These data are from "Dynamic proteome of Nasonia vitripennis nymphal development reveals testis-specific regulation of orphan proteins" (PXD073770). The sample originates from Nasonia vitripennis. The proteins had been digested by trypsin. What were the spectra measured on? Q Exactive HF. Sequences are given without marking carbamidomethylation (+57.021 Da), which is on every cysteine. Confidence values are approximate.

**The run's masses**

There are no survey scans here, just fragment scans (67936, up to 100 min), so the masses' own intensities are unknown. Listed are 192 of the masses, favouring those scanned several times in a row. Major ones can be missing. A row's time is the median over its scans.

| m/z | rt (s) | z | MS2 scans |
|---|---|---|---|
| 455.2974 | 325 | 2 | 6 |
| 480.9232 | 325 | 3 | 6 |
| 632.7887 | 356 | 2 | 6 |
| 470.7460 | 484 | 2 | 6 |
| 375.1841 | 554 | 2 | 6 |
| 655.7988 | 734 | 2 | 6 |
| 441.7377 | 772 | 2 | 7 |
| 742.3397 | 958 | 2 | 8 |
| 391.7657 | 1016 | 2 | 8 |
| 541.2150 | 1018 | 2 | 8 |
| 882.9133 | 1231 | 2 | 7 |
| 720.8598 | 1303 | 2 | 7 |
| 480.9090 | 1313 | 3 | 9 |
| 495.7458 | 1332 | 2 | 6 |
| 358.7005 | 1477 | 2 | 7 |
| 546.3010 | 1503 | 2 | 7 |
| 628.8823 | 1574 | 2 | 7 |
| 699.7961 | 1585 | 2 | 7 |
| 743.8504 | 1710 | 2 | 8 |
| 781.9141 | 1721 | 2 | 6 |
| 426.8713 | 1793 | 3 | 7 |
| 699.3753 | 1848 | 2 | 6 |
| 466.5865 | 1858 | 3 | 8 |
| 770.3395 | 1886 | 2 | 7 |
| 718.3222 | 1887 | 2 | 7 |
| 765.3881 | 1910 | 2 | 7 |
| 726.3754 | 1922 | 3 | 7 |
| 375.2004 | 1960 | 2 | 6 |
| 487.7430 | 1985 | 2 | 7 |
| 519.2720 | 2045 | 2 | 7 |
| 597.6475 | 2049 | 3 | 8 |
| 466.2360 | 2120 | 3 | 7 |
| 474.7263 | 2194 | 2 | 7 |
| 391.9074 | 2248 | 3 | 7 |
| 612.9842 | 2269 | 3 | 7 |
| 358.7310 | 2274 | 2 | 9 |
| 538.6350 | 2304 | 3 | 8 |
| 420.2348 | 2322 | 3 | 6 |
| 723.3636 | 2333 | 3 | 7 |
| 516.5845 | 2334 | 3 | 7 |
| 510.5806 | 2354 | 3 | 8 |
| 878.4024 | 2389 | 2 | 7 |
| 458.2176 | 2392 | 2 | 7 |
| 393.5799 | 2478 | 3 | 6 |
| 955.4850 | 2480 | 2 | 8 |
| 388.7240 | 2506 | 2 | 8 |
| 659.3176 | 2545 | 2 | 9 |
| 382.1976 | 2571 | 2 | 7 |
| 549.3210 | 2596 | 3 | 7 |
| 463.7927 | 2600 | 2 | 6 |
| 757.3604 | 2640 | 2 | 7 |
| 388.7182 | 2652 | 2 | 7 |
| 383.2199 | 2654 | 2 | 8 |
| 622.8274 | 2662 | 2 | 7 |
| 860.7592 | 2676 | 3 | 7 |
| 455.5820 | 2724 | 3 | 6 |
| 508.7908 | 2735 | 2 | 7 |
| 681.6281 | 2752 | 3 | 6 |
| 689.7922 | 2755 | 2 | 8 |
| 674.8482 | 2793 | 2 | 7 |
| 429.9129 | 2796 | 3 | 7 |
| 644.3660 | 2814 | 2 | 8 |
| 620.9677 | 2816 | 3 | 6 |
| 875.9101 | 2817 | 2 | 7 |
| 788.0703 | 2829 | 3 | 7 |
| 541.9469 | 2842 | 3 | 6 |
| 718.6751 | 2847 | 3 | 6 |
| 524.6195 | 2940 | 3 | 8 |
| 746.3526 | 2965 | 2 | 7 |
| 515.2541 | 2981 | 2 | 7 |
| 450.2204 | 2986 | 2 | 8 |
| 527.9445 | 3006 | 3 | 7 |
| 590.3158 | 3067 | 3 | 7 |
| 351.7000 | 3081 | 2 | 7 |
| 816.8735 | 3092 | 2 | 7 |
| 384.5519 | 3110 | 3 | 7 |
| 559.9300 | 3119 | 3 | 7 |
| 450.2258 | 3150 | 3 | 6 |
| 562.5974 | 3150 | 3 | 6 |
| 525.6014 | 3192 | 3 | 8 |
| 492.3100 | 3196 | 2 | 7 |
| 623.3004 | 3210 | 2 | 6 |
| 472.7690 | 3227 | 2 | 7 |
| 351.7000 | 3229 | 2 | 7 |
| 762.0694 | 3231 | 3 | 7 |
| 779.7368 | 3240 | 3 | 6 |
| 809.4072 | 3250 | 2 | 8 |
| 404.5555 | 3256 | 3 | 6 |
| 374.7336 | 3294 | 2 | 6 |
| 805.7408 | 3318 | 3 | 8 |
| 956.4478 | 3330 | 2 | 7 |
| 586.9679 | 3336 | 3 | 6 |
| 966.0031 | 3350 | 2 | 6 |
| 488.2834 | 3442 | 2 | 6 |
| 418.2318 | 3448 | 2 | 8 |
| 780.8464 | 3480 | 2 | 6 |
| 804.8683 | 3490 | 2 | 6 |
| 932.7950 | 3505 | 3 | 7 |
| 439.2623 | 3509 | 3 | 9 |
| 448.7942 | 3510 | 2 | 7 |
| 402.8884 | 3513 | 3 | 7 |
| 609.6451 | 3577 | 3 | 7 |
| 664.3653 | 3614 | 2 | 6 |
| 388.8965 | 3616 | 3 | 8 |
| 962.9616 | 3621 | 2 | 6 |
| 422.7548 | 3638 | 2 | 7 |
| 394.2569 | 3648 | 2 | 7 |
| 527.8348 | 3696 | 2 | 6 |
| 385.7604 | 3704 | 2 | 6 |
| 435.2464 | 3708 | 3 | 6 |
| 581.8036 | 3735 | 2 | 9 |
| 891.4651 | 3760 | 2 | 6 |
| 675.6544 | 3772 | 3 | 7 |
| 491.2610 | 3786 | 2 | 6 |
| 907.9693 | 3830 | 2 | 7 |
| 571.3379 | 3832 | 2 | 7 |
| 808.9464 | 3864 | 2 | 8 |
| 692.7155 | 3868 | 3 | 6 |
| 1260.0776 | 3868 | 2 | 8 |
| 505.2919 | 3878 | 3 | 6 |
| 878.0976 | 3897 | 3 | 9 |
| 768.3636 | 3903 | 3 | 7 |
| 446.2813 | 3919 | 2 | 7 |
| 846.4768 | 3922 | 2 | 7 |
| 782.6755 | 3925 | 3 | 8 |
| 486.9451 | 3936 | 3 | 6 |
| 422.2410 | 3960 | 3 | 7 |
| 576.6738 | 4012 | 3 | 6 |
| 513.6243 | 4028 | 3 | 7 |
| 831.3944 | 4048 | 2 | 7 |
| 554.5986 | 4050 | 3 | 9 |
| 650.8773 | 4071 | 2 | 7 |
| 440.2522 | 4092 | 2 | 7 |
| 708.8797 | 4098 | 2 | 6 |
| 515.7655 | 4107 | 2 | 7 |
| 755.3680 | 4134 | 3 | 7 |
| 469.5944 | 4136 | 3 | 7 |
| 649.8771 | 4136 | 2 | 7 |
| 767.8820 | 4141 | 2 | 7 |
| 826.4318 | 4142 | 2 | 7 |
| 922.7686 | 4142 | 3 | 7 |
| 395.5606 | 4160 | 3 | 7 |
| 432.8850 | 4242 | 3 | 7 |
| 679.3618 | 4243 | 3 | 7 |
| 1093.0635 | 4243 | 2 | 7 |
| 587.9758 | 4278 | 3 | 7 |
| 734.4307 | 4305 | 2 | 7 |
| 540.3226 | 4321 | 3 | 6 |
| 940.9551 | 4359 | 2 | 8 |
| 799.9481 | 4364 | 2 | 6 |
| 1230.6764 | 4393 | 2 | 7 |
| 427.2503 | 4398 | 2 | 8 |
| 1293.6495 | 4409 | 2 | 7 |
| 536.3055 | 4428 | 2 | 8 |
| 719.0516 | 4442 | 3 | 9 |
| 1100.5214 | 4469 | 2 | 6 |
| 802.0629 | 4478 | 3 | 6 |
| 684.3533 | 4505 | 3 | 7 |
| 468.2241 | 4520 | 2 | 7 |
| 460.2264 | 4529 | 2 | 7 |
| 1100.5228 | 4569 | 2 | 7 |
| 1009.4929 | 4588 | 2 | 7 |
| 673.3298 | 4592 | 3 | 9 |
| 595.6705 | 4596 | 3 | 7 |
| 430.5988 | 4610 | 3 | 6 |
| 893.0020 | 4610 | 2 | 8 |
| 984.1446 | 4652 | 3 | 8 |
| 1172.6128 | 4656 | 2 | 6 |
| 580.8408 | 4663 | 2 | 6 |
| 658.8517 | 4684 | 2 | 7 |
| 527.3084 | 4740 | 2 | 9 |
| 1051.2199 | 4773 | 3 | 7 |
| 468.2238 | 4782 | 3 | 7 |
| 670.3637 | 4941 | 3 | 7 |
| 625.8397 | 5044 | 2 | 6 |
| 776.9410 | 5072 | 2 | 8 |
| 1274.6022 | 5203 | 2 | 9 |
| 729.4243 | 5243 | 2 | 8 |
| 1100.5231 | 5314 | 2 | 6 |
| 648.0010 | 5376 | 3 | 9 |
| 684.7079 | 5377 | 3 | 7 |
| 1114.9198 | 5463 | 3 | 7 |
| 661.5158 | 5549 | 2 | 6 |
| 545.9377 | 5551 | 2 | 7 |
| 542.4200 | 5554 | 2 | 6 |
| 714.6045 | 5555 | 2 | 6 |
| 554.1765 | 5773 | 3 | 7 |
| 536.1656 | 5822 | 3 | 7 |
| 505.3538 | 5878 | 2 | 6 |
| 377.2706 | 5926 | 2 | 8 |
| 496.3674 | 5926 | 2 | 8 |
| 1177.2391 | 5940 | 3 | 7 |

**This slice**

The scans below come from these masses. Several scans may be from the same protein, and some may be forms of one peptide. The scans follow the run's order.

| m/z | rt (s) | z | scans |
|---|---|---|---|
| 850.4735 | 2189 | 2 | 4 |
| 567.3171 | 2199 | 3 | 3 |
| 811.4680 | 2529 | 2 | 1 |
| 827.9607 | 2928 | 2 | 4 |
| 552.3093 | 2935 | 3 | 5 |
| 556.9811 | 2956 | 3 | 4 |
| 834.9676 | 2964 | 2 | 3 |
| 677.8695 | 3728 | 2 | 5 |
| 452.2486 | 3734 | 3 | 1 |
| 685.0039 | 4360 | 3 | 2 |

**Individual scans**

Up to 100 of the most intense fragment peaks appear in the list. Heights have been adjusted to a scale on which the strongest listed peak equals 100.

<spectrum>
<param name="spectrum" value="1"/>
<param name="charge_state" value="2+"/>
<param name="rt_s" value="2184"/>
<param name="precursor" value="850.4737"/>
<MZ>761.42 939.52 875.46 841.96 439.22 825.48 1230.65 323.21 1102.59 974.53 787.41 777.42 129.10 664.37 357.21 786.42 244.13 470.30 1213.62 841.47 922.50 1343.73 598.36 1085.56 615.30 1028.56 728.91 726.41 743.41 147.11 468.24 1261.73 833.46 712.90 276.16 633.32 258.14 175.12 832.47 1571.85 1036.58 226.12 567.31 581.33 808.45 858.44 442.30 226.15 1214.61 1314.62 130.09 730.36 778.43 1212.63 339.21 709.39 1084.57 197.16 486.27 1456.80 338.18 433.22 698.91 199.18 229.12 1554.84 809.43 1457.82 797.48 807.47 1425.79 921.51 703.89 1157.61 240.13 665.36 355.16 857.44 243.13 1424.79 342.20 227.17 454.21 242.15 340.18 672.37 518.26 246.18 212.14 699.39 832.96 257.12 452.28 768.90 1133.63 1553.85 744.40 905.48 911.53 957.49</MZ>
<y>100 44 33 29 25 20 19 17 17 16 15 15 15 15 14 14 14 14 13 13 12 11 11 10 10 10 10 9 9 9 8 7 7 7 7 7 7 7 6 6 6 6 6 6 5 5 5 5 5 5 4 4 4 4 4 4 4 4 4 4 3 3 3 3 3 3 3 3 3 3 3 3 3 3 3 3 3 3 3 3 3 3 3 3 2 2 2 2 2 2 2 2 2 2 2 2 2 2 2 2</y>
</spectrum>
What it could be: {"KDLLQQVNPPKYEK": "very high, 99%"}
From: Myosin heavy chain, muscle (A0A7M7QTN5)
Fragment assignments: {"y_1-H2O": 129.10, "y_1-NH3": 130.09, "y_1": 147.11, "b_2-H2O": 226.12, "int(PK)": 226.15, "b_2": 244.13, "int(QQ)": 257.12, "y_2-H2O": 258.14, "y_2": 276.16, "int(PPK)": 323.21, "b_3-H2O": 339.21, "b_3-NH3": 340.18, "b_3": 357.21, "y_3": 439.22, "a_4": 442.30, "b_4-H2O": 452.28, "b_4": 470.30, "int(PPKY)": 486.27, "y_4": 567.31, "b_5-NH3": 581.33, "b_5": 598.36, "y_5": 664.37, "y_11²⁺": 672.37, "b_12-H2O²⁺": 703.89, "b_6-NH3": 709.39, "b_12²⁺": 712.90, "b_6": 726.41, "y_12²⁺": 728.91, "y_6-H2O": 743.41, "y_6": 761.42, "b_13-NH3²⁺": 768.90, "b_13²⁺": 777.42, "y_13²⁺": 786.42, "a_7": 797.48, "b_7-H2O": 807.47, "b_7-NH3": 808.45, "b_7": 825.48, "p-H2O²⁺": 841.47, "p-NH3²⁺": 841.96, "y_7-H2O": 857.44, "y_7-NH3": 858.44, "y_7": 875.46, "a_8": 911.53, "b_8-H2O": 921.51, "b_8-NH3": 922.50, "b_8": 939.52, "y_8-NH3": 957.49, "y_8": 974.53, "b_9": 1036.58, "y_9-H2O": 1084.57, "y_9-NH3": 1085.56, "y_9": 1102.59, "b_10": 1133.63, "y_10-H2O": 1212.63, "y_10-NH3": 1213.62, "y_10": 1230.65, "b_11": 1261.73, "y_11": 1343.73, "b_12": 1424.79, "b_12 M+1": 1425.79, "b_13": 1553.85, "y_13": 1571.85}

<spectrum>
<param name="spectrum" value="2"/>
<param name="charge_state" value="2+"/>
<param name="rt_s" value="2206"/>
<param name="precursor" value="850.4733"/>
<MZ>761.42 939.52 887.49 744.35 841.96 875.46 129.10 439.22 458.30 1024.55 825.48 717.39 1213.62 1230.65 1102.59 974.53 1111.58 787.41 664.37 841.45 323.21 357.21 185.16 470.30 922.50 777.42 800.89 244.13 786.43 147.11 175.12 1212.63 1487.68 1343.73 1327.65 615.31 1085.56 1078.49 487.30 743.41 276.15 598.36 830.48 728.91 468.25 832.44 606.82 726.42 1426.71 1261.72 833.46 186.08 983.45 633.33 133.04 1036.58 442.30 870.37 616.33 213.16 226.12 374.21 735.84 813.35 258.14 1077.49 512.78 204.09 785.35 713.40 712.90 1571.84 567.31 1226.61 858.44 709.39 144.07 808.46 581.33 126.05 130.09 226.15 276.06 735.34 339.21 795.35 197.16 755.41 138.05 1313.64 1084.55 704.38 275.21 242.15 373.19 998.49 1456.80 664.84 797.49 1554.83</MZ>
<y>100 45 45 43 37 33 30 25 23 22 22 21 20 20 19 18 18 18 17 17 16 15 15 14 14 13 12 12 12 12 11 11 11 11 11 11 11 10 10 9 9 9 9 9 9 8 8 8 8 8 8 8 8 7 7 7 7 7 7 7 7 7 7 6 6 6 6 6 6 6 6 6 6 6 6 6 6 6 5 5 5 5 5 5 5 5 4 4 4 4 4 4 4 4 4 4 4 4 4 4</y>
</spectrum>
The same precursor as scan 1 and at about the same time. Recurring here: scan 1's y_7, y_8, y_9, y_10, y_11, y_12²⁺, y_13 and y_13²⁺.
What it could be: {"KDLLQQVNPPKYEK": "very high, 99%"}
From: Myosin heavy chain, muscle (A0A7M7QTN5)
Fragment assignments: {"y_1-H2O": 129.10, "y_1-NH3": 130.09, "y_1": 147.11, "b_2-H2O": 226.12, "int(PK)": 226.15, "int(LQ)": 242.15, "b_2": 244.13, "y_2-H2O": 258.14, "y_2": 276.15, "int(PPK)": 323.21, "b_3-H2O": 339.21, "b_3": 357.21, "y_3": 439.22, "a_4": 442.30, "b_4": 470.30, "y_4": 567.31, "b_5-NH3": 581.33, "b_5": 598.36, "y_10-H2O²⁺": 606.82, "y_5": 664.37, "b_12-NH3²⁺": 704.38, "b_6-NH3": 709.39, "b_12²⁺": 712.90, "b_12²⁺ M+1": 713.40, "b_6": 726.42, "y_12²⁺": 728.91, "y_6-H2O": 743.41, "y_6": 761.42, "b_13²⁺": 777.42, "y_13²⁺": 786.43, "a_7": 797.49, "b_7-NH3": 808.46, "b_7": 825.48, "p-NH3²⁺": 841.96, "y_7-NH3": 858.44, "y_7": 875.46, "b_8-NH3": 922.50, "b_8": 939.52, "y_8": 974.53, "b_9": 1036.58, "y_9-NH3": 1085.56, "y_9": 1102.59, "y_10-H2O": 1212.63, "y_10-NH3": 1213.62, "y_10": 1230.65, "b_11": 1261.72, "y_11": 1343.73, "y_13-NH3": 1554.83, "y_13": 1571.84}

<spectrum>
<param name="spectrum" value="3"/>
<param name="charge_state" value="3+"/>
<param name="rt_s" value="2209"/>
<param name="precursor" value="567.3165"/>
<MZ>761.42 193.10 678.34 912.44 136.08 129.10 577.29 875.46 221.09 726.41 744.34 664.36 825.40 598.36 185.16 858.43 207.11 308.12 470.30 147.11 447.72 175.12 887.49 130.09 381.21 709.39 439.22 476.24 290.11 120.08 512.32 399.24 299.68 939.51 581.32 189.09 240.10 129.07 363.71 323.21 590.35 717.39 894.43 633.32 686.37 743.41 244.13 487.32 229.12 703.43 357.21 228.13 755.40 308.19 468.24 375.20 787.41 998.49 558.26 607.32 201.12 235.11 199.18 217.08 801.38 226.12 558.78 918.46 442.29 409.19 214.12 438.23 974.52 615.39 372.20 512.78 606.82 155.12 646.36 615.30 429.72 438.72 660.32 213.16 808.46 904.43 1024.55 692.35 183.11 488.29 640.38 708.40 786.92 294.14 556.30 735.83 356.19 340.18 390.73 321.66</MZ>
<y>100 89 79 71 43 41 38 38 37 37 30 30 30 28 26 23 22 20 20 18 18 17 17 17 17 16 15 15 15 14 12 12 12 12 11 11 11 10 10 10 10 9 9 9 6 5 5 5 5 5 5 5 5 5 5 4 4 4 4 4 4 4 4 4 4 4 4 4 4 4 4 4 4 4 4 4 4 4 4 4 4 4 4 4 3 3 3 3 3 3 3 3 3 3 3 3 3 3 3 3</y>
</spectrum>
Same neutral mass as scan 2, in a different charge state and at about the same time. Shared peaks include scan 2's b_6, b_8, y_1, y_3, y_5, y_6, y_7 and y_8.
What it could be: {"KDLLQQVNPPKYEK": "very high, 99%"}
From: Myosin heavy chain, muscle (A0A7M7QTN5)
Fragment assignments: {"y_1-H2O": 129.10, "y_1-NH3": 130.09, "Y immonium": 136.08, "y_1": 147.11, "b_2-H2O": 226.12, "b_2": 244.13, "b_5²⁺": 299.68, "int(PPK)": 323.21, "b_3-NH3": 340.18, "int(QQV)": 356.19, "b_3": 357.21, "b_6²⁺": 363.71, "y_6-H2O²⁺": 372.20, "y_6²⁺": 381.21, "y_7-NH3²⁺": 429.72, "y_7²⁺": 438.23, "y_3": 439.22, "b_4": 470.30, "b_5-NH3": 581.32, "b_5": 598.36, "y_10-H2O²⁺": 606.82, "y_10-NH3²⁺": 607.32, "y_5-H2O": 646.36, "y_5": 664.36, "b_6-H2O": 708.40, "b_6-NH3": 709.39, "b_6": 726.41, "y_6-H2O": 743.41, "y_6": 761.42, "b_7-NH3": 808.46, "y_7-NH3": 858.43, "y_7": 875.46, "b_8": 939.51, "y_8": 974.52}
Probably co-isolated: GYSFTTTAER/2 at m/z 566.77, with y_1 175.12, b_2 221.09, b_3 308.12, y_3 375.20, y_4 476.24, y_5 577.29, y_6 678.34, y_8 912.44

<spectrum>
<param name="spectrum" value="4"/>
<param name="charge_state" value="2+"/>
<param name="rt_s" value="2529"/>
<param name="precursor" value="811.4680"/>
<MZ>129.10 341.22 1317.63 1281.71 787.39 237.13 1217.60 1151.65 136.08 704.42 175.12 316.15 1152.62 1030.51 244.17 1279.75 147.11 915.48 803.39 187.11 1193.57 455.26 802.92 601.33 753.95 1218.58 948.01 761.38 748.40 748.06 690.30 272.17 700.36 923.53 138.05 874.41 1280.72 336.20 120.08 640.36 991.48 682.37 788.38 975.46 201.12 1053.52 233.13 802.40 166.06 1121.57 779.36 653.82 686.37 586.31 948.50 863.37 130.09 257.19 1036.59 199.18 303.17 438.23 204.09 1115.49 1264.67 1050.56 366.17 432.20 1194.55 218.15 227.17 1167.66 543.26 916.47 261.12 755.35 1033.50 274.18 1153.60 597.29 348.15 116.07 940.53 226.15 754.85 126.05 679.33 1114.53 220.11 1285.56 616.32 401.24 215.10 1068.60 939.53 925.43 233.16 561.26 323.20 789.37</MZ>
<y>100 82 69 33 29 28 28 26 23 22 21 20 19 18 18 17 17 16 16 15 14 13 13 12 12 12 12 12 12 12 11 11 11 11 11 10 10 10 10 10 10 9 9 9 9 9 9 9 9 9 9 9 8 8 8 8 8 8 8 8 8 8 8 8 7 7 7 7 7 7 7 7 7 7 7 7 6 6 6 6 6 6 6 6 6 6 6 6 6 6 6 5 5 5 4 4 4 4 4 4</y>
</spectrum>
What it could be: {"DVKKDLLQQVNPPK": "very high, 99%"}
From: Myosin heavy chain, muscle (A0A7M7QTN5)
Fragment assignments: {"y_1-H2O": 129.10, "y_1-NH3": 130.09, "y_1": 147.11, "a_2": 187.11, "b_2": 215.10, "y_2-H2O": 226.15, "y_2": 244.17, "y_3-H2O": 323.20, "y_3": 341.22, "y_4-NH3": 438.23, "y_4": 455.26, "b_5": 586.31, "y_11²⁺": 640.36, "b_6-NH3": 682.37, "y_12²⁺": 704.42, "y_13²⁺": 753.95, "y_8": 923.53, "b_8": 940.53, "b_9": 1068.60, "y_10": 1151.65, "b_10": 1167.66, "b_11-NH3": 1264.67, "y_11": 1279.75, "b_11": 1281.71}

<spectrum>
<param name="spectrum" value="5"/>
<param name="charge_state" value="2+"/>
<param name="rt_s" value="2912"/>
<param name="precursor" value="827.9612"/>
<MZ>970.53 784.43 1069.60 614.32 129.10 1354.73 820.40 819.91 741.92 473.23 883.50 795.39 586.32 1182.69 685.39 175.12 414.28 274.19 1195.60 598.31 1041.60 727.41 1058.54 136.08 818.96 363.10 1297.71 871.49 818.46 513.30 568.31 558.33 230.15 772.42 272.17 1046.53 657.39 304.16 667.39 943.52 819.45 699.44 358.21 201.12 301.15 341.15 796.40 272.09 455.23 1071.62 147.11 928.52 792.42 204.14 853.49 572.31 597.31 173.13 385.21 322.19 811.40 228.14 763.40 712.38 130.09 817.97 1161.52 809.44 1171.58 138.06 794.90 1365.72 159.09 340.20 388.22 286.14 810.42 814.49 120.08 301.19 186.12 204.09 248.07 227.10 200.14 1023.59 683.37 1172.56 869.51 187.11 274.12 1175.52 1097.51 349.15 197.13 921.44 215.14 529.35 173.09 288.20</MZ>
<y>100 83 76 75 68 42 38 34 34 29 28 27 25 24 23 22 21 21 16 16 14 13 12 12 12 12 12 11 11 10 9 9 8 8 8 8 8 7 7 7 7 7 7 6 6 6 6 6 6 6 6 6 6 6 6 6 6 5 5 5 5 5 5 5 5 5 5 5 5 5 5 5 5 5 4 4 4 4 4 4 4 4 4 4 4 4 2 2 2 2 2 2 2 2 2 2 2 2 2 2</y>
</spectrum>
What it could be: {"ATKGDIVSVGLPGGEVR": "very high, 99%"}
From: Myosin heavy chain, muscle (A0A7M7QTN5)
Fragment assignments: {"b_2": 173.09, "y_1": 175.12, "int(KG)": 186.12, "int(VS)": 187.11, "int(TK)": 230.15, "y_2": 274.19, "int(GDI)": 286.14, "int(KGD)": 301.15, "b_3": 301.19, "b_4-H2O": 340.20, "int(PGGE)": 341.15, "b_4": 358.21, "int(GDIV)": 385.21, "b_5-H2O": 455.23, "b_5": 473.23, "a_6": 558.33, "b_6-H2O": 568.31, "b_6": 586.32, "y_6-NH3": 597.31, "y_6": 614.32, "a_7": 657.39, "b_7-H2O": 667.39, "b_7": 685.39, "y_7": 727.41, "y_15²⁺": 741.92, "b_8": 772.42, "y_8": 784.43, "p-H2O²⁺": 818.96, "p-NH3²⁺": 819.45, "b_9-H2O": 853.49, "b_9": 871.49, "y_9": 883.50, "b_10": 928.52, "y_10": 970.53, "b_11-H2O": 1023.59, "b_11": 1041.60, "y_11": 1069.60, "y_12": 1182.69, "y_13": 1297.71, "y_14": 1354.73}

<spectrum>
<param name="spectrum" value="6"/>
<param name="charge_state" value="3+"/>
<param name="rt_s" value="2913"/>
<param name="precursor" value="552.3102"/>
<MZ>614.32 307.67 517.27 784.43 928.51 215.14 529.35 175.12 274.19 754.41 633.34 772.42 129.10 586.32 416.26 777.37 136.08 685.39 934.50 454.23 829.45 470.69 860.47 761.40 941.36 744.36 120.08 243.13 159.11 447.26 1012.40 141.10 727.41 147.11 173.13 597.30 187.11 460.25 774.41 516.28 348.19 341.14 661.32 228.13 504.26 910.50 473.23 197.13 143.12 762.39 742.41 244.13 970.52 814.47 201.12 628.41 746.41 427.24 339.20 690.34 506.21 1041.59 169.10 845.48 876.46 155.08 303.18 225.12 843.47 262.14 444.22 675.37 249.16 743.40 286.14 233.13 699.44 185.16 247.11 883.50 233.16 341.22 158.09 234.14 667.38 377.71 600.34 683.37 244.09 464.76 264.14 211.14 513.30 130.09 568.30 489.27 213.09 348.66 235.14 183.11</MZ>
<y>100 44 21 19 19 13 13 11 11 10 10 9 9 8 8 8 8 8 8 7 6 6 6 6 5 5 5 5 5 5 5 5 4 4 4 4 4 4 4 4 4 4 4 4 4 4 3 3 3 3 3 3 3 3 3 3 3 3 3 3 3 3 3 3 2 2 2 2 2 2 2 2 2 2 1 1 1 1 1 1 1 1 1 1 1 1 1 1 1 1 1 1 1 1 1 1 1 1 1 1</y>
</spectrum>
The same neutral mass as scan 5, in a different charge state and at about the same time. Recurring here: scan 5's b_11, y_1, y_2, y_6, y_7, y_8, y_9 and y_10.
What it could be: {"ATKGDIVSVGLPGGEVR": "very high, 99%"}
From: Myosin heavy chain, muscle (A0A7M7QTN5)
Fragment assignments: {"b_2-H2O": 155.08, "y_1-NH3": 158.09, "int(VS-CO)": 159.11, "int(VS-H2O)": 169.10, "y_1": 175.12, "int(VS)": 187.11, "int(LP)": 211.14, "int(GGE)": 244.09, "int(SVG)": 244.13, "y_2": 274.19, "y_6²⁺": 307.67, "int(PGGE)": 341.14, "b_8-H2O²⁺": 377.71, "b_9-H2O²⁺": 427.24, "y_4": 460.25, "b_10²⁺": 464.76, "b_5": 473.23, "y_5": 517.27, "b_6": 586.32, "y_6-NH3": 597.30, "y_6": 614.32, "b_7-H2O": 667.38, "b_7": 685.39, "y_7": 727.41, "b_8-H2O": 754.41, "b_8": 772.42, "y_8": 784.43, "y_9": 883.50, "b_10-H2O": 910.50, "b_10": 928.51, "y_10": 970.52, "b_11": 1041.59}

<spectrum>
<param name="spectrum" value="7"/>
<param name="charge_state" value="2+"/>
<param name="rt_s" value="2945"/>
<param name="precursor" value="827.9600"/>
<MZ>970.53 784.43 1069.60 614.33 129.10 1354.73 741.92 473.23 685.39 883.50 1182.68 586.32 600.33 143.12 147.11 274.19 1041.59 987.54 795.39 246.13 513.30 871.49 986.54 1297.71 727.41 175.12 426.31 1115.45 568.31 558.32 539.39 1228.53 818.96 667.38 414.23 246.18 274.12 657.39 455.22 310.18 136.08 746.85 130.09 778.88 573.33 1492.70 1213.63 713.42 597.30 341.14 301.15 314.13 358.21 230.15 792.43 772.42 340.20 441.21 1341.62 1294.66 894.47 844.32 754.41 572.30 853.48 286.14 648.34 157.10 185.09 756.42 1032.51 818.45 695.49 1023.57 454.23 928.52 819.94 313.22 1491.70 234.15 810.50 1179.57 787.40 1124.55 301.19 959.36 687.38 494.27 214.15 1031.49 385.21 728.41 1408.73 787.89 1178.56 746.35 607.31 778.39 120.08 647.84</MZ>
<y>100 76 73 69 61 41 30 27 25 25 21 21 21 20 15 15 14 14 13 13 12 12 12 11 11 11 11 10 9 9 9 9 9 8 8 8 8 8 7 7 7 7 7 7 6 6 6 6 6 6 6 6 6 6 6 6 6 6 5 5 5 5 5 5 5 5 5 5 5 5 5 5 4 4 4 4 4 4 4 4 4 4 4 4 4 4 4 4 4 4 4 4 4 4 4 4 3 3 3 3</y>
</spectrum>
The same precursor as scan 5. Recurring here: scan 5's y_8, y_9, y_10, y_11, y_12, y_13, y_14 and y_15²⁺.
What it could be: {"ATKGDIVSVGLPGGEVR": "very high, 99%"}
From: Myosin heavy chain, muscle (A0A7M7QTN5)
Fragment assignments: {"int(VG-CO)": 129.10, "int(VG)": 157.10, "y_1": 175.12, "int(TK)": 230.15, "y_2": 274.19, "int(GDI)": 286.14, "int(KGD)": 301.15, "b_3": 301.19, "b_4-H2O": 340.20, "int(PGGE)": 341.14, "b_4": 358.21, "int(GDIV)": 385.21, "int(KGDI)": 414.23, "b_5-H2O": 455.22, "b_5": 473.23, "a_6": 558.32, "b_6-H2O": 568.31, "b_6": 586.32, "y_6-NH3": 597.30, "y_6": 614.33, "a_7": 657.39, "b_7-H2O": 667.38, "b_7": 685.39, "y_7": 727.41, "y_15²⁺": 741.92, "b_8-H2O": 754.41, "b_8": 772.42, "y_8": 784.43, "y_16²⁺": 792.43, "p-H2O²⁺": 818.96, "b_9-H2O": 853.48, "b_9": 871.49, "y_9": 883.50, "y_10": 970.53, "b_11-H2O": 1023.57, "b_11": 1041.59, "y_11": 1069.60, "y_12": 1182.68, "y_13": 1297.71, "y_14": 1354.73}

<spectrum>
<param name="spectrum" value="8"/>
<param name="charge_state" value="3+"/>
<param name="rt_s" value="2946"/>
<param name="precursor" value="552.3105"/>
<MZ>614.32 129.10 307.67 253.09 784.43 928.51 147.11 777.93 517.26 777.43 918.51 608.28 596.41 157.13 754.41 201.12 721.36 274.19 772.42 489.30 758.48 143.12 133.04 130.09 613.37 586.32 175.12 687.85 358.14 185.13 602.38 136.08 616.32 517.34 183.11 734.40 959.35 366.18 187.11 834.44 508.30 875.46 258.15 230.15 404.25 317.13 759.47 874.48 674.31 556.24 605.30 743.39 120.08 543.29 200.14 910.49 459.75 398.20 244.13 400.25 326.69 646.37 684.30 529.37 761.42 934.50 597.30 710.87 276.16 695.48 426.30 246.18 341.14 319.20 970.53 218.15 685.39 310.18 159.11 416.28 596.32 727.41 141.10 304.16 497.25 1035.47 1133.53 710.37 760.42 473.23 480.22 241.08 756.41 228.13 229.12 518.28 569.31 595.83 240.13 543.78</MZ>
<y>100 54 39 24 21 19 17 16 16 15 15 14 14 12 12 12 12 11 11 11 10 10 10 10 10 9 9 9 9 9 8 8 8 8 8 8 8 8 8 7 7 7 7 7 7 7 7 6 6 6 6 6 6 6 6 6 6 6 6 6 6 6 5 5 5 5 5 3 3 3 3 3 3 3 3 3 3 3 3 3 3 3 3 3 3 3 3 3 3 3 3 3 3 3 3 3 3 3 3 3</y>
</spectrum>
The same precursor as scan 6. Recurring here: scan 6's b_10, y_1, y_2, y_6, y_6²⁺, y_7, y_8 and y_10.
What it could be: {"ATKGDIVSVGLPGGEVR": "very high, 98%"}
From: Myosin heavy chain, muscle (A0A7M7QTN5)
Fragment assignments: {"y_1": 175.12, "int(SVG)": 244.13, "y_2": 274.19, "y_6²⁺": 307.67, "int(PGGE)": 341.14, "b_5": 473.23, "b_6": 586.32, "y_6-NH3": 597.30, "y_6": 614.32, "b_7": 685.39, "y_7": 727.41, "b_8-H2O": 754.41, "b_8": 772.42, "y_8": 784.43, "b_10-H2O": 910.49, "b_10": 928.51, "y_10": 970.53}
Probably co-isolated: LACGVIGITKA/2 at m/z 551.82, with b_2 185.13, y_2 218.15, y_3 319.20, y_5 489.30, y_6 602.38, y_8 758.48, y_9 918.51

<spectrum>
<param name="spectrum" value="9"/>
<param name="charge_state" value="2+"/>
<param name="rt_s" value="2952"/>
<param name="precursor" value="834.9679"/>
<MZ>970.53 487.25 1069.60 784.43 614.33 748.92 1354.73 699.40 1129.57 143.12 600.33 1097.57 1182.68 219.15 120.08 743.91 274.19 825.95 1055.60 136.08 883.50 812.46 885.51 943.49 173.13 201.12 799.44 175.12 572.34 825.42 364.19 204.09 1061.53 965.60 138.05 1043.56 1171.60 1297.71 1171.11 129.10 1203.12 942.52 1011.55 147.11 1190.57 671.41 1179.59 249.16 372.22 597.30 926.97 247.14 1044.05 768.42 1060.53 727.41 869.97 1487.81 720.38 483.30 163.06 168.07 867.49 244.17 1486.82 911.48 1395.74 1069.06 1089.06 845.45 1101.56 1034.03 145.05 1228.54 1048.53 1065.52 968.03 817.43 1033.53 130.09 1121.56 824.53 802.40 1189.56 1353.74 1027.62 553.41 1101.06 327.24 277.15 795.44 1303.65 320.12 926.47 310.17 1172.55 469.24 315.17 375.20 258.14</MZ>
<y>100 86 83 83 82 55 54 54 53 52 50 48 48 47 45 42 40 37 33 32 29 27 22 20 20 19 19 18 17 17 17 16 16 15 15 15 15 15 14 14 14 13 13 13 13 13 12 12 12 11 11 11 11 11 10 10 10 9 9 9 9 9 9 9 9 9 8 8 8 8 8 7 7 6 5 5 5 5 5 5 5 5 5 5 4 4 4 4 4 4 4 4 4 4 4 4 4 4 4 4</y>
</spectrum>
Against scan 8, this peptide measures about 14.01 Da heavier. Shared peaks include that scan's y_1, y_2, y_6, y_7, y_8 and y_10. Shifted by that mass: that scan's b_5 to 487.25, b_6 to 600.33, b_7 to 699.40, b_10 to 942.52.
What it could be: {"ATK(+14.02)GDIVSVGLPGGEVR": "high, 90%"}
From: Myosin heavy chain, muscle (A0A7M7QTN5)
Fragment assignments: {"y_1": 175.12, "int(TK(+14.02))": 244.17, "y_2": 274.19, "int(K(+14.02)GD)": 315.17, "b_4": 372.22, "b_5-H2O": 469.24, "b_5": 487.25, "a_6": 572.34, "y_6-NH3": 597.30, "b_6": 600.33, "y_6": 614.33, "a_7": 671.41, "b_7": 699.40, "y_7": 727.41, "y_15²⁺": 748.92, "b_8-H2O": 768.42, "y_8": 784.43, "y_16²⁺": 799.44, "p-H2O²⁺": 825.95, "b_9-H2O": 867.49, "y_9": 883.50, "b_9": 885.51, "b_10": 942.52, "y_10": 970.53, "b_11": 1055.60, "y_11": 1069.60, "y_12": 1182.68, "y_13": 1297.71, "y_14": 1354.73, "b_15": 1395.74}

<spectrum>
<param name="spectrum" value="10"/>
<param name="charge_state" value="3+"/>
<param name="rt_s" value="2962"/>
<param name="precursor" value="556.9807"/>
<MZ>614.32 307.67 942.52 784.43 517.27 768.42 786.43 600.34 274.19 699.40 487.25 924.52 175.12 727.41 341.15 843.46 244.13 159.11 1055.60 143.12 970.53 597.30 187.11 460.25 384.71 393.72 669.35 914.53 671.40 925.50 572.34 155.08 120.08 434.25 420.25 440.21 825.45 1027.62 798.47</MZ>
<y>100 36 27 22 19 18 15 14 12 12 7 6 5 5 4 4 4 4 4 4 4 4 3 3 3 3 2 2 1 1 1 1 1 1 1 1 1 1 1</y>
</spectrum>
What it could be: {"ATK(+14.02)GDIVSVGLPGGEVR": "low, 45%", "ATKGD(+14.02)IVSVGLPGGEVR": "very low, 35%", "none of these": "very low, 20%"}
Localization is not certain.
From: Myosin heavy chain, muscle (A0A7M7QTN5)
Fragment assignments (first sequence): {"b_2-H2O": 155.08, "int(VS-CO)": 159.11, "y_1": 175.12, "int(VS)": 187.11, "b_5²⁺": 244.13, "y_2": 274.19, "y_6²⁺": 307.67, "int(PGGE)": 341.15, "b_8-H2O²⁺": 384.71, "b_8²⁺": 393.72, "b_9-H2O²⁺": 434.25, "int(PGGEV)": 440.21, "y_4": 460.25, "b_5": 487.25, "y_5": 517.27, "a_6": 572.34, "y_6-NH3": 597.30, "b_6": 600.34, "y_6": 614.32, "y_14-NH3²⁺": 669.35, "a_7": 671.40, "b_7": 699.40, "y_7": 727.41, "b_8-H2O": 768.42, "y_8": 784.43, "b_8": 786.43, "a_10": 914.53, "b_10-H2O": 924.52, "b_10-NH3": 925.50, "b_10": 942.52, "y_10": 970.53, "a_11": 1027.62, "b_11": 1055.60}

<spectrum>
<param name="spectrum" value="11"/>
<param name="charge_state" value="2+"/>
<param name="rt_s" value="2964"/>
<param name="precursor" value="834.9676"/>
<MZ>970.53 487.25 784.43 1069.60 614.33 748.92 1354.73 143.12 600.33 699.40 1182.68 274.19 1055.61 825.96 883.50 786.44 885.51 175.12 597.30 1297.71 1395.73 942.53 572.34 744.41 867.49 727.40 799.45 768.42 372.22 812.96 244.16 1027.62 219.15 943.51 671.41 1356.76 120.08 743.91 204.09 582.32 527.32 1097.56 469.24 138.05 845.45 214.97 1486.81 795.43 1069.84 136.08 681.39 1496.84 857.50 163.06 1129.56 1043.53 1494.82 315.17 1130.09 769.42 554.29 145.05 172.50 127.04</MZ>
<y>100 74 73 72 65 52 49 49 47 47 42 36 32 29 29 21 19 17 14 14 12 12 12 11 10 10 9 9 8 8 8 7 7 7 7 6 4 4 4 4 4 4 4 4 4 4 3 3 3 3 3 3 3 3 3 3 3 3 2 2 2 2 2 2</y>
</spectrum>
The same precursor as scan 9 and at about the same time. The peaks in common include scan 9's y_9, y_10, y_11, y_12, y_13, y_14, y_15²⁺ and y_16²⁺.
What it could be: {"ATK(+14.02)GDIVSVGLPGGEVR": "high, 90%"}
From: Myosin heavy chain, muscle (A0A7M7QTN5)
Fragment assignments: {"y_1": 175.12, "int(TK(+14.02))": 244.16, "y_2": 274.19, "int(K(+14.02)GD)": 315.17, "b_4": 372.22, "b_5-H2O": 469.24, "b_5": 487.25, "a_6": 572.34, "b_6-H2O": 582.32, "y_6-NH3": 597.30, "b_6": 600.33, "y_6": 614.33, "a_7": 671.41, "b_7-H2O": 681.39, "b_7": 699.40, "y_7": 727.40, "y_15²⁺": 748.92, "b_8-H2O": 768.42, "y_8": 784.43, "b_8": 786.44, "y_16²⁺": 799.45, "p-H2O²⁺": 825.96, "a_9": 857.50, "b_9-H2O": 867.49, "y_9": 883.50, "b_9": 885.51, "b_10": 942.53, "y_10": 970.53, "a_11": 1027.62, "b_11": 1055.61, "y_11": 1069.60, "y_12": 1182.68, "y_13": 1297.71, "y_14": 1354.73, "b_15": 1395.73, "b_16": 1494.82, "y_15": 1496.84}

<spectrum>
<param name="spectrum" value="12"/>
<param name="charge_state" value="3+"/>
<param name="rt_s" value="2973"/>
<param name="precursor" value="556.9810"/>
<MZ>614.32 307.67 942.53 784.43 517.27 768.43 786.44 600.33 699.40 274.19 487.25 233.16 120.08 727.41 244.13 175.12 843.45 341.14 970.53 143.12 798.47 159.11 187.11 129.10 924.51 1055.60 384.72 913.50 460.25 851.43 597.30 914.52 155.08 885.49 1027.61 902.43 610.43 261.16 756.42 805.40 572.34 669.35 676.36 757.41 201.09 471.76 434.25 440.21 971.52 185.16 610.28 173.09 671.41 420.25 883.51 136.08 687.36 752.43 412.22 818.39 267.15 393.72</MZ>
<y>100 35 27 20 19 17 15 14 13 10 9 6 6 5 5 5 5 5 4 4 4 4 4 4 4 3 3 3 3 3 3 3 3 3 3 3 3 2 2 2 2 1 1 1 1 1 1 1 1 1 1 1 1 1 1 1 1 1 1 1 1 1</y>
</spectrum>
What it could be: {"ATK(+14.02)GDIVSVGLPGGEVR": "low, 50%", "ATKGD(+14.02)IVSVGLPGGEVR": "low, 40%"}
Localization is not certain.
From: Myosin heavy chain, muscle (A0A7M7QTN5)
Fragment assignments (first sequence): {"b_2-H2O": 155.08, "int(VS-CO)": 159.11, "b_2": 173.09, "y_1": 175.12, "int(VS)": 187.11, "b_5²⁺": 244.13, "y_2": 274.19, "y_6²⁺": 307.67, "int(PGGE)": 341.14, "b_8-H2O²⁺": 384.72, "b_8²⁺": 393.72, "b_9-H2O²⁺": 434.25, "int(PGGEV)": 440.21, "y_4": 460.25, "b_10²⁺": 471.76, "b_5": 487.25, "y_5": 517.27, "a_6": 572.34, "y_6-NH3": 597.30, "b_6": 600.33, "y_6": 614.32, "y_14-NH3²⁺": 669.35, "a_7": 671.41, "b_7": 699.40, "y_7": 727.41, "b_8-H2O": 768.43, "y_8": 784.43, "b_8": 786.44, "b_10-H2O": 924.51, "b_10": 942.53, "y_10": 970.53}

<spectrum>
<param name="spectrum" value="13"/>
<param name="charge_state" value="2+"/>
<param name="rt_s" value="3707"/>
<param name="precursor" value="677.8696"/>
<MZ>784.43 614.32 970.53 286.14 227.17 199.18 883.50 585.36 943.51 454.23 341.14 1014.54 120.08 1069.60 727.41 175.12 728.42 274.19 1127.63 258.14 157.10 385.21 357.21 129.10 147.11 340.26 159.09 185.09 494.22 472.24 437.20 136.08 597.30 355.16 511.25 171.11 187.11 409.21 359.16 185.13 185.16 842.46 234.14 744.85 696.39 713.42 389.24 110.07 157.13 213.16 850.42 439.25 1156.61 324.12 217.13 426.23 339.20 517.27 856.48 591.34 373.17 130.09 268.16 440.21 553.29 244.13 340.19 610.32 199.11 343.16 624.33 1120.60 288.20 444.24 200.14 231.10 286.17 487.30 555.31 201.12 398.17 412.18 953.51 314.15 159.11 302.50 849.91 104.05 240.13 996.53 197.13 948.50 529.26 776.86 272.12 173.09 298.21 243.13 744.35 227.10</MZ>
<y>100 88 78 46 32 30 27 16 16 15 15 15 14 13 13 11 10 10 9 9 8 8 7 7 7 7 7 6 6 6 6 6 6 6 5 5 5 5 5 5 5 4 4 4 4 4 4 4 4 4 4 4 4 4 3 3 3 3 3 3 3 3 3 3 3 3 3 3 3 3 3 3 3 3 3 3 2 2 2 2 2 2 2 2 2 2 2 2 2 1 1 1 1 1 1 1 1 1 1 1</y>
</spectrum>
Compared with scan 7, the neutral mass is about 300.18 Da lighter. Shared peaks include scan 7's y_1, y_2, y_6, y_7, y_8, y_9, y_10 and y_11. Shifted by that mass: scan 7's b_6 to 286.14 (b_3 here), b_7 to 385.21 (b_4 here), b_8 to 472.24 (b_5 here).
What it could be: {"GDIVSVGLPGGEVR": "very high, 99%"}
From: Myosin heavy chain, muscle (A0A7M7QTN5)
Fragment assignments: {"int(VG-CO)": 129.10, "int(VG)": 157.10, "int(VS-CO)": 159.11, "int(GL)": 171.11, "y_1": 175.12, "int(IV-CO)": 185.16, "int(VS)": 187.11, "int(IV)": 213.16, "int(SVG)": 244.13, "a_3": 258.14, "int(GLP)": 268.16, "y_2": 274.19, "b_3": 286.14, "int(PGGE)": 341.14, "int(GGEV)": 343.16, "a_4": 357.21, "b_4": 385.21, "int(PGGEV)": 440.21, "a_5": 444.24, "b_5-H2O": 454.23, "b_5": 472.24, "y_5": 517.27, "b_6-H2O": 553.29, "y_6-NH3": 597.30, "b_7-H2O": 610.32, "y_6": 614.32, "y_7": 727.41, "y_8": 784.43, "y_9": 883.50, "y_10-NH3": 953.51, "y_10": 970.53, "y_11": 1069.60}

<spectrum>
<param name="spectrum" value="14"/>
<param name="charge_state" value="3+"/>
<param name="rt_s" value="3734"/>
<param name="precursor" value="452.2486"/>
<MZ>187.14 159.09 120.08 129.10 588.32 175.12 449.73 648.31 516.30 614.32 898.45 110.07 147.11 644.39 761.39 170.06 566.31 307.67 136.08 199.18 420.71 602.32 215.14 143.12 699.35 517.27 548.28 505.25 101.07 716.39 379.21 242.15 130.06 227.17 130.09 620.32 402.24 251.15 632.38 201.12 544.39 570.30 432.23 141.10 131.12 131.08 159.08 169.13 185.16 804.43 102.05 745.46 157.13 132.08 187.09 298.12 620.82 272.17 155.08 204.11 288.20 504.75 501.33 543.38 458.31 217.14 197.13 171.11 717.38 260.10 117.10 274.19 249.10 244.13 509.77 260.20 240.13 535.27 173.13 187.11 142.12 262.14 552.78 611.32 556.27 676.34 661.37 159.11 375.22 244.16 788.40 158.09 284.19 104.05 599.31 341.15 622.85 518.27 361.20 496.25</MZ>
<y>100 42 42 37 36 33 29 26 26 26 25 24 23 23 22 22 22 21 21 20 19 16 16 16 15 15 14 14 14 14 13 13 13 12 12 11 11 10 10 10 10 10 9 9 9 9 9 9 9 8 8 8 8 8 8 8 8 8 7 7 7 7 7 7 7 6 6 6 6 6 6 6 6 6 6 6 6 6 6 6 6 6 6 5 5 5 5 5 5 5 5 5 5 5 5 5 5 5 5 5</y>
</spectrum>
What it could be: {"TILQHLSEAWR with an M+1 precursor": "high, 90%"}
Fragment assignments: {"Q immonium": 101.07, "E immonium": 102.05, "H immonium": 110.07, "y_1-NH3": 158.09, "W immonium": 159.09, "y_1": 175.12, "a_2": 187.14, "b_2-H2O": 197.13, "b_2": 215.14, "y_2": 361.20, "int(LQH)": 379.21, "y_3": 432.23, "y_7²⁺": 449.73, "y_8-H2O²⁺": 504.75, "y_8-NH3²⁺": 505.25, "y_9²⁺": 570.30, "y_5": 648.31, "y_6": 761.39, "y_7": 898.45}

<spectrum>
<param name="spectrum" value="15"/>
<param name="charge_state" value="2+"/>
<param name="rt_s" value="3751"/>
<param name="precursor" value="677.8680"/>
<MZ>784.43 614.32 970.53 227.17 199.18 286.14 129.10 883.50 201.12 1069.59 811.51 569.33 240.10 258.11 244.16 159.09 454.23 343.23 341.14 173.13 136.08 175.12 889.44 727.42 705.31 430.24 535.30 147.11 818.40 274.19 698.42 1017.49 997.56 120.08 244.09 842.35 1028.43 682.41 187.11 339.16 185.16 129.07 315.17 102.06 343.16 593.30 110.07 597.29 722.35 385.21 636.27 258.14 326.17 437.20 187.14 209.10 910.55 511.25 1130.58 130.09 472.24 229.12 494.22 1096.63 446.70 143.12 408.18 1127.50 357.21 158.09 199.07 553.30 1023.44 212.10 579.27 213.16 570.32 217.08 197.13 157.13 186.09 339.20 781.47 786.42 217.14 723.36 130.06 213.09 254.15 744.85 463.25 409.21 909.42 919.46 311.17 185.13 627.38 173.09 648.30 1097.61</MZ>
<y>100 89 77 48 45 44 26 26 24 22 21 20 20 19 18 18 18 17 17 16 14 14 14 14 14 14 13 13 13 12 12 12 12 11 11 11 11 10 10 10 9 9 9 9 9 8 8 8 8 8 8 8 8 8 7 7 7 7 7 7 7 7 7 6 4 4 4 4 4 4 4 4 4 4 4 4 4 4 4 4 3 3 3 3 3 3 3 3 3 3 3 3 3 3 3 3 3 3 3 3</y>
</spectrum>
Same precursor as scan 13. The peaks in common include scan 13's b_5, y_1, y_2, y_6, y_8, y_9, y_10 and y_11.
What it could be: {"GDIVSVGLPGGEVR": "very high, 99%"}
From: Myosin heavy chain, muscle (A0A7M7QTN5)
Fragment assignments: {"E immonium": 102.06, "y_1-NH3": 158.09, "y_1": 175.12, "int(PGG)": 212.10, "int(GGE)": 244.09, "a_3": 258.14, "y_2": 274.19, "b_3": 286.14, "int(PGGE)": 341.14, "int(GGEV)": 343.16, "a_4": 357.21, "b_4": 385.21, "b_5-H2O": 454.23, "b_5": 472.24, "y_11²⁺": 535.30, "b_6-H2O": 553.30, "y_6-NH3": 597.29, "y_6": 614.32, "y_8": 784.43, "y_9": 883.50, "y_10": 970.53, "y_11": 1069.59}

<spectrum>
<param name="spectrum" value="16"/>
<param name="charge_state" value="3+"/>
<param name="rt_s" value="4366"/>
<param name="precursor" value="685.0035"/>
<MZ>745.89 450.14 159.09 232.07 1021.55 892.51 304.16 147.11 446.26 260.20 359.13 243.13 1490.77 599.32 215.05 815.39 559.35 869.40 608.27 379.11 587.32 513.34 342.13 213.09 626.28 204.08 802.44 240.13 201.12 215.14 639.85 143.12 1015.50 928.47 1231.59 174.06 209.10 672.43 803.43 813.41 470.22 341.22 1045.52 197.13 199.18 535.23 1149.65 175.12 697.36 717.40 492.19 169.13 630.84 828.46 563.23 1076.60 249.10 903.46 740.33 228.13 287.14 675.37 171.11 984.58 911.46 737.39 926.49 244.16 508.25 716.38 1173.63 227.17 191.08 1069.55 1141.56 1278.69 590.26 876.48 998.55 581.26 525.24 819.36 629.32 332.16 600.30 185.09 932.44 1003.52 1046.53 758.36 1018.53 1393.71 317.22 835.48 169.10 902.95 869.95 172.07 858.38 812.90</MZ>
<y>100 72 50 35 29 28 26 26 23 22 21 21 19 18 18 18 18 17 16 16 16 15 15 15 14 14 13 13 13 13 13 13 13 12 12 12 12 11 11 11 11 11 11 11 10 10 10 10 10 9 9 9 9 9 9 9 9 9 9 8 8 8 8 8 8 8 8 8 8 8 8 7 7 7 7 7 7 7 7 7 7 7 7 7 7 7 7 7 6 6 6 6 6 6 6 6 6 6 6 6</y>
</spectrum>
What it could be: {"ACW(+31.99)IPDEKEGYLLGEIK": "high, 90%"}
From: Myosin heavy chain, muscle (A0A7M7QTN5)
Fragment assignments: {"int(LG-CO)": 143.12, "y_1": 147.11, "W immonium": 159.09, "int(LG)": 171.11, "int(PD-CO)": 185.09, "int(LL-CO)": 199.18, "a_2": 204.08, "int(PD)": 213.09, "int(EI-CO)": 215.14, "int(LL)": 227.17, "b_2": 232.07, "int(EI)": 243.13, "y_2": 260.20, "int(W(+31.99)I-CO)": 304.16, "int(W(+31.99)I)": 332.16, "int(PDE)": 342.13, "int(CW(+31.99))": 379.11, "y_4": 446.26, "b_3": 450.14, "int(PDEK)": 470.22, "int(CW(+31.99)I)": 492.19, "a_4": 535.23, "y_5": 559.35, "b_4": 563.23, "y_11-H2O²⁺": 630.84, "y_11²⁺": 639.85, "y_6": 672.43, "y_12²⁺": 697.36, "y_13²⁺": 745.89, "y_14²⁺": 802.44, "y_7": 835.48, "y_8": 892.51, "y_15-NH3²⁺": 902.95, "y_15-NH3²⁺ M+1": 903.46, "y_15²⁺": 911.46, "y_9": 1021.55, "y_10": 1149.65, "y_11": 1278.69, "y_12": 1393.71, "y_13": 1490.77}

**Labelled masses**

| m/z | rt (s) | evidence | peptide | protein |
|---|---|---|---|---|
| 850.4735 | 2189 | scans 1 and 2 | KDLLQQVNPPKYEK | Myosin heavy chain, muscle (A0A7M7QTN5) |
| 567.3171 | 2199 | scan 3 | KDLLQQVNPPKYEK | Myosin heavy chain, muscle (A0A7M7QTN5) |
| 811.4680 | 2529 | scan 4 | DVKKDLLQQVNPPK | Myosin heavy chain, muscle (A0A7M7QTN5) |
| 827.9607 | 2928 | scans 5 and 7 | ATKGDIVSVGLPGGEVR | Myosin heavy chain, muscle (A0A7M7QTN5) |
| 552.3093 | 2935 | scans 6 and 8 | ATKGDIVSVGLPGGEVR | Myosin heavy chain, muscle (A0A7M7QTN5) |
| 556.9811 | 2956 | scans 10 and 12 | ATK(+14.02)GDIVSVGLPGGEVR (site uncertain) | Myosin heavy chain, muscle (A0A7M7QTN5) |
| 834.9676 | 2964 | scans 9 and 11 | ATK(+14.02)GDIVSVGLPGGEVR | Myosin heavy chain, muscle (A0A7M7QTN5) |
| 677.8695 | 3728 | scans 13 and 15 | GDIVSVGLPGGEVR | Myosin heavy chain, muscle (A0A7M7QTN5) |
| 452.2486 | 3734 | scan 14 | TILQHLSEAWR with an M+1 precursor | - |
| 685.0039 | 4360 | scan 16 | ACW(+31.99)IPDEKEGYLLGEIK | Myosin heavy chain, muscle (A0A7M7QTN5) |

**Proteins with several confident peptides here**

- Scans 1, 2, 3, 4, 5, 6, 7, 8, 9, 10, 11, 12, 13, 15 and 16: 5 peptides of Myosin heavy chain, muscle (A0A7M7QTN5). These scans cover residues 37-87 of its 1965 residues.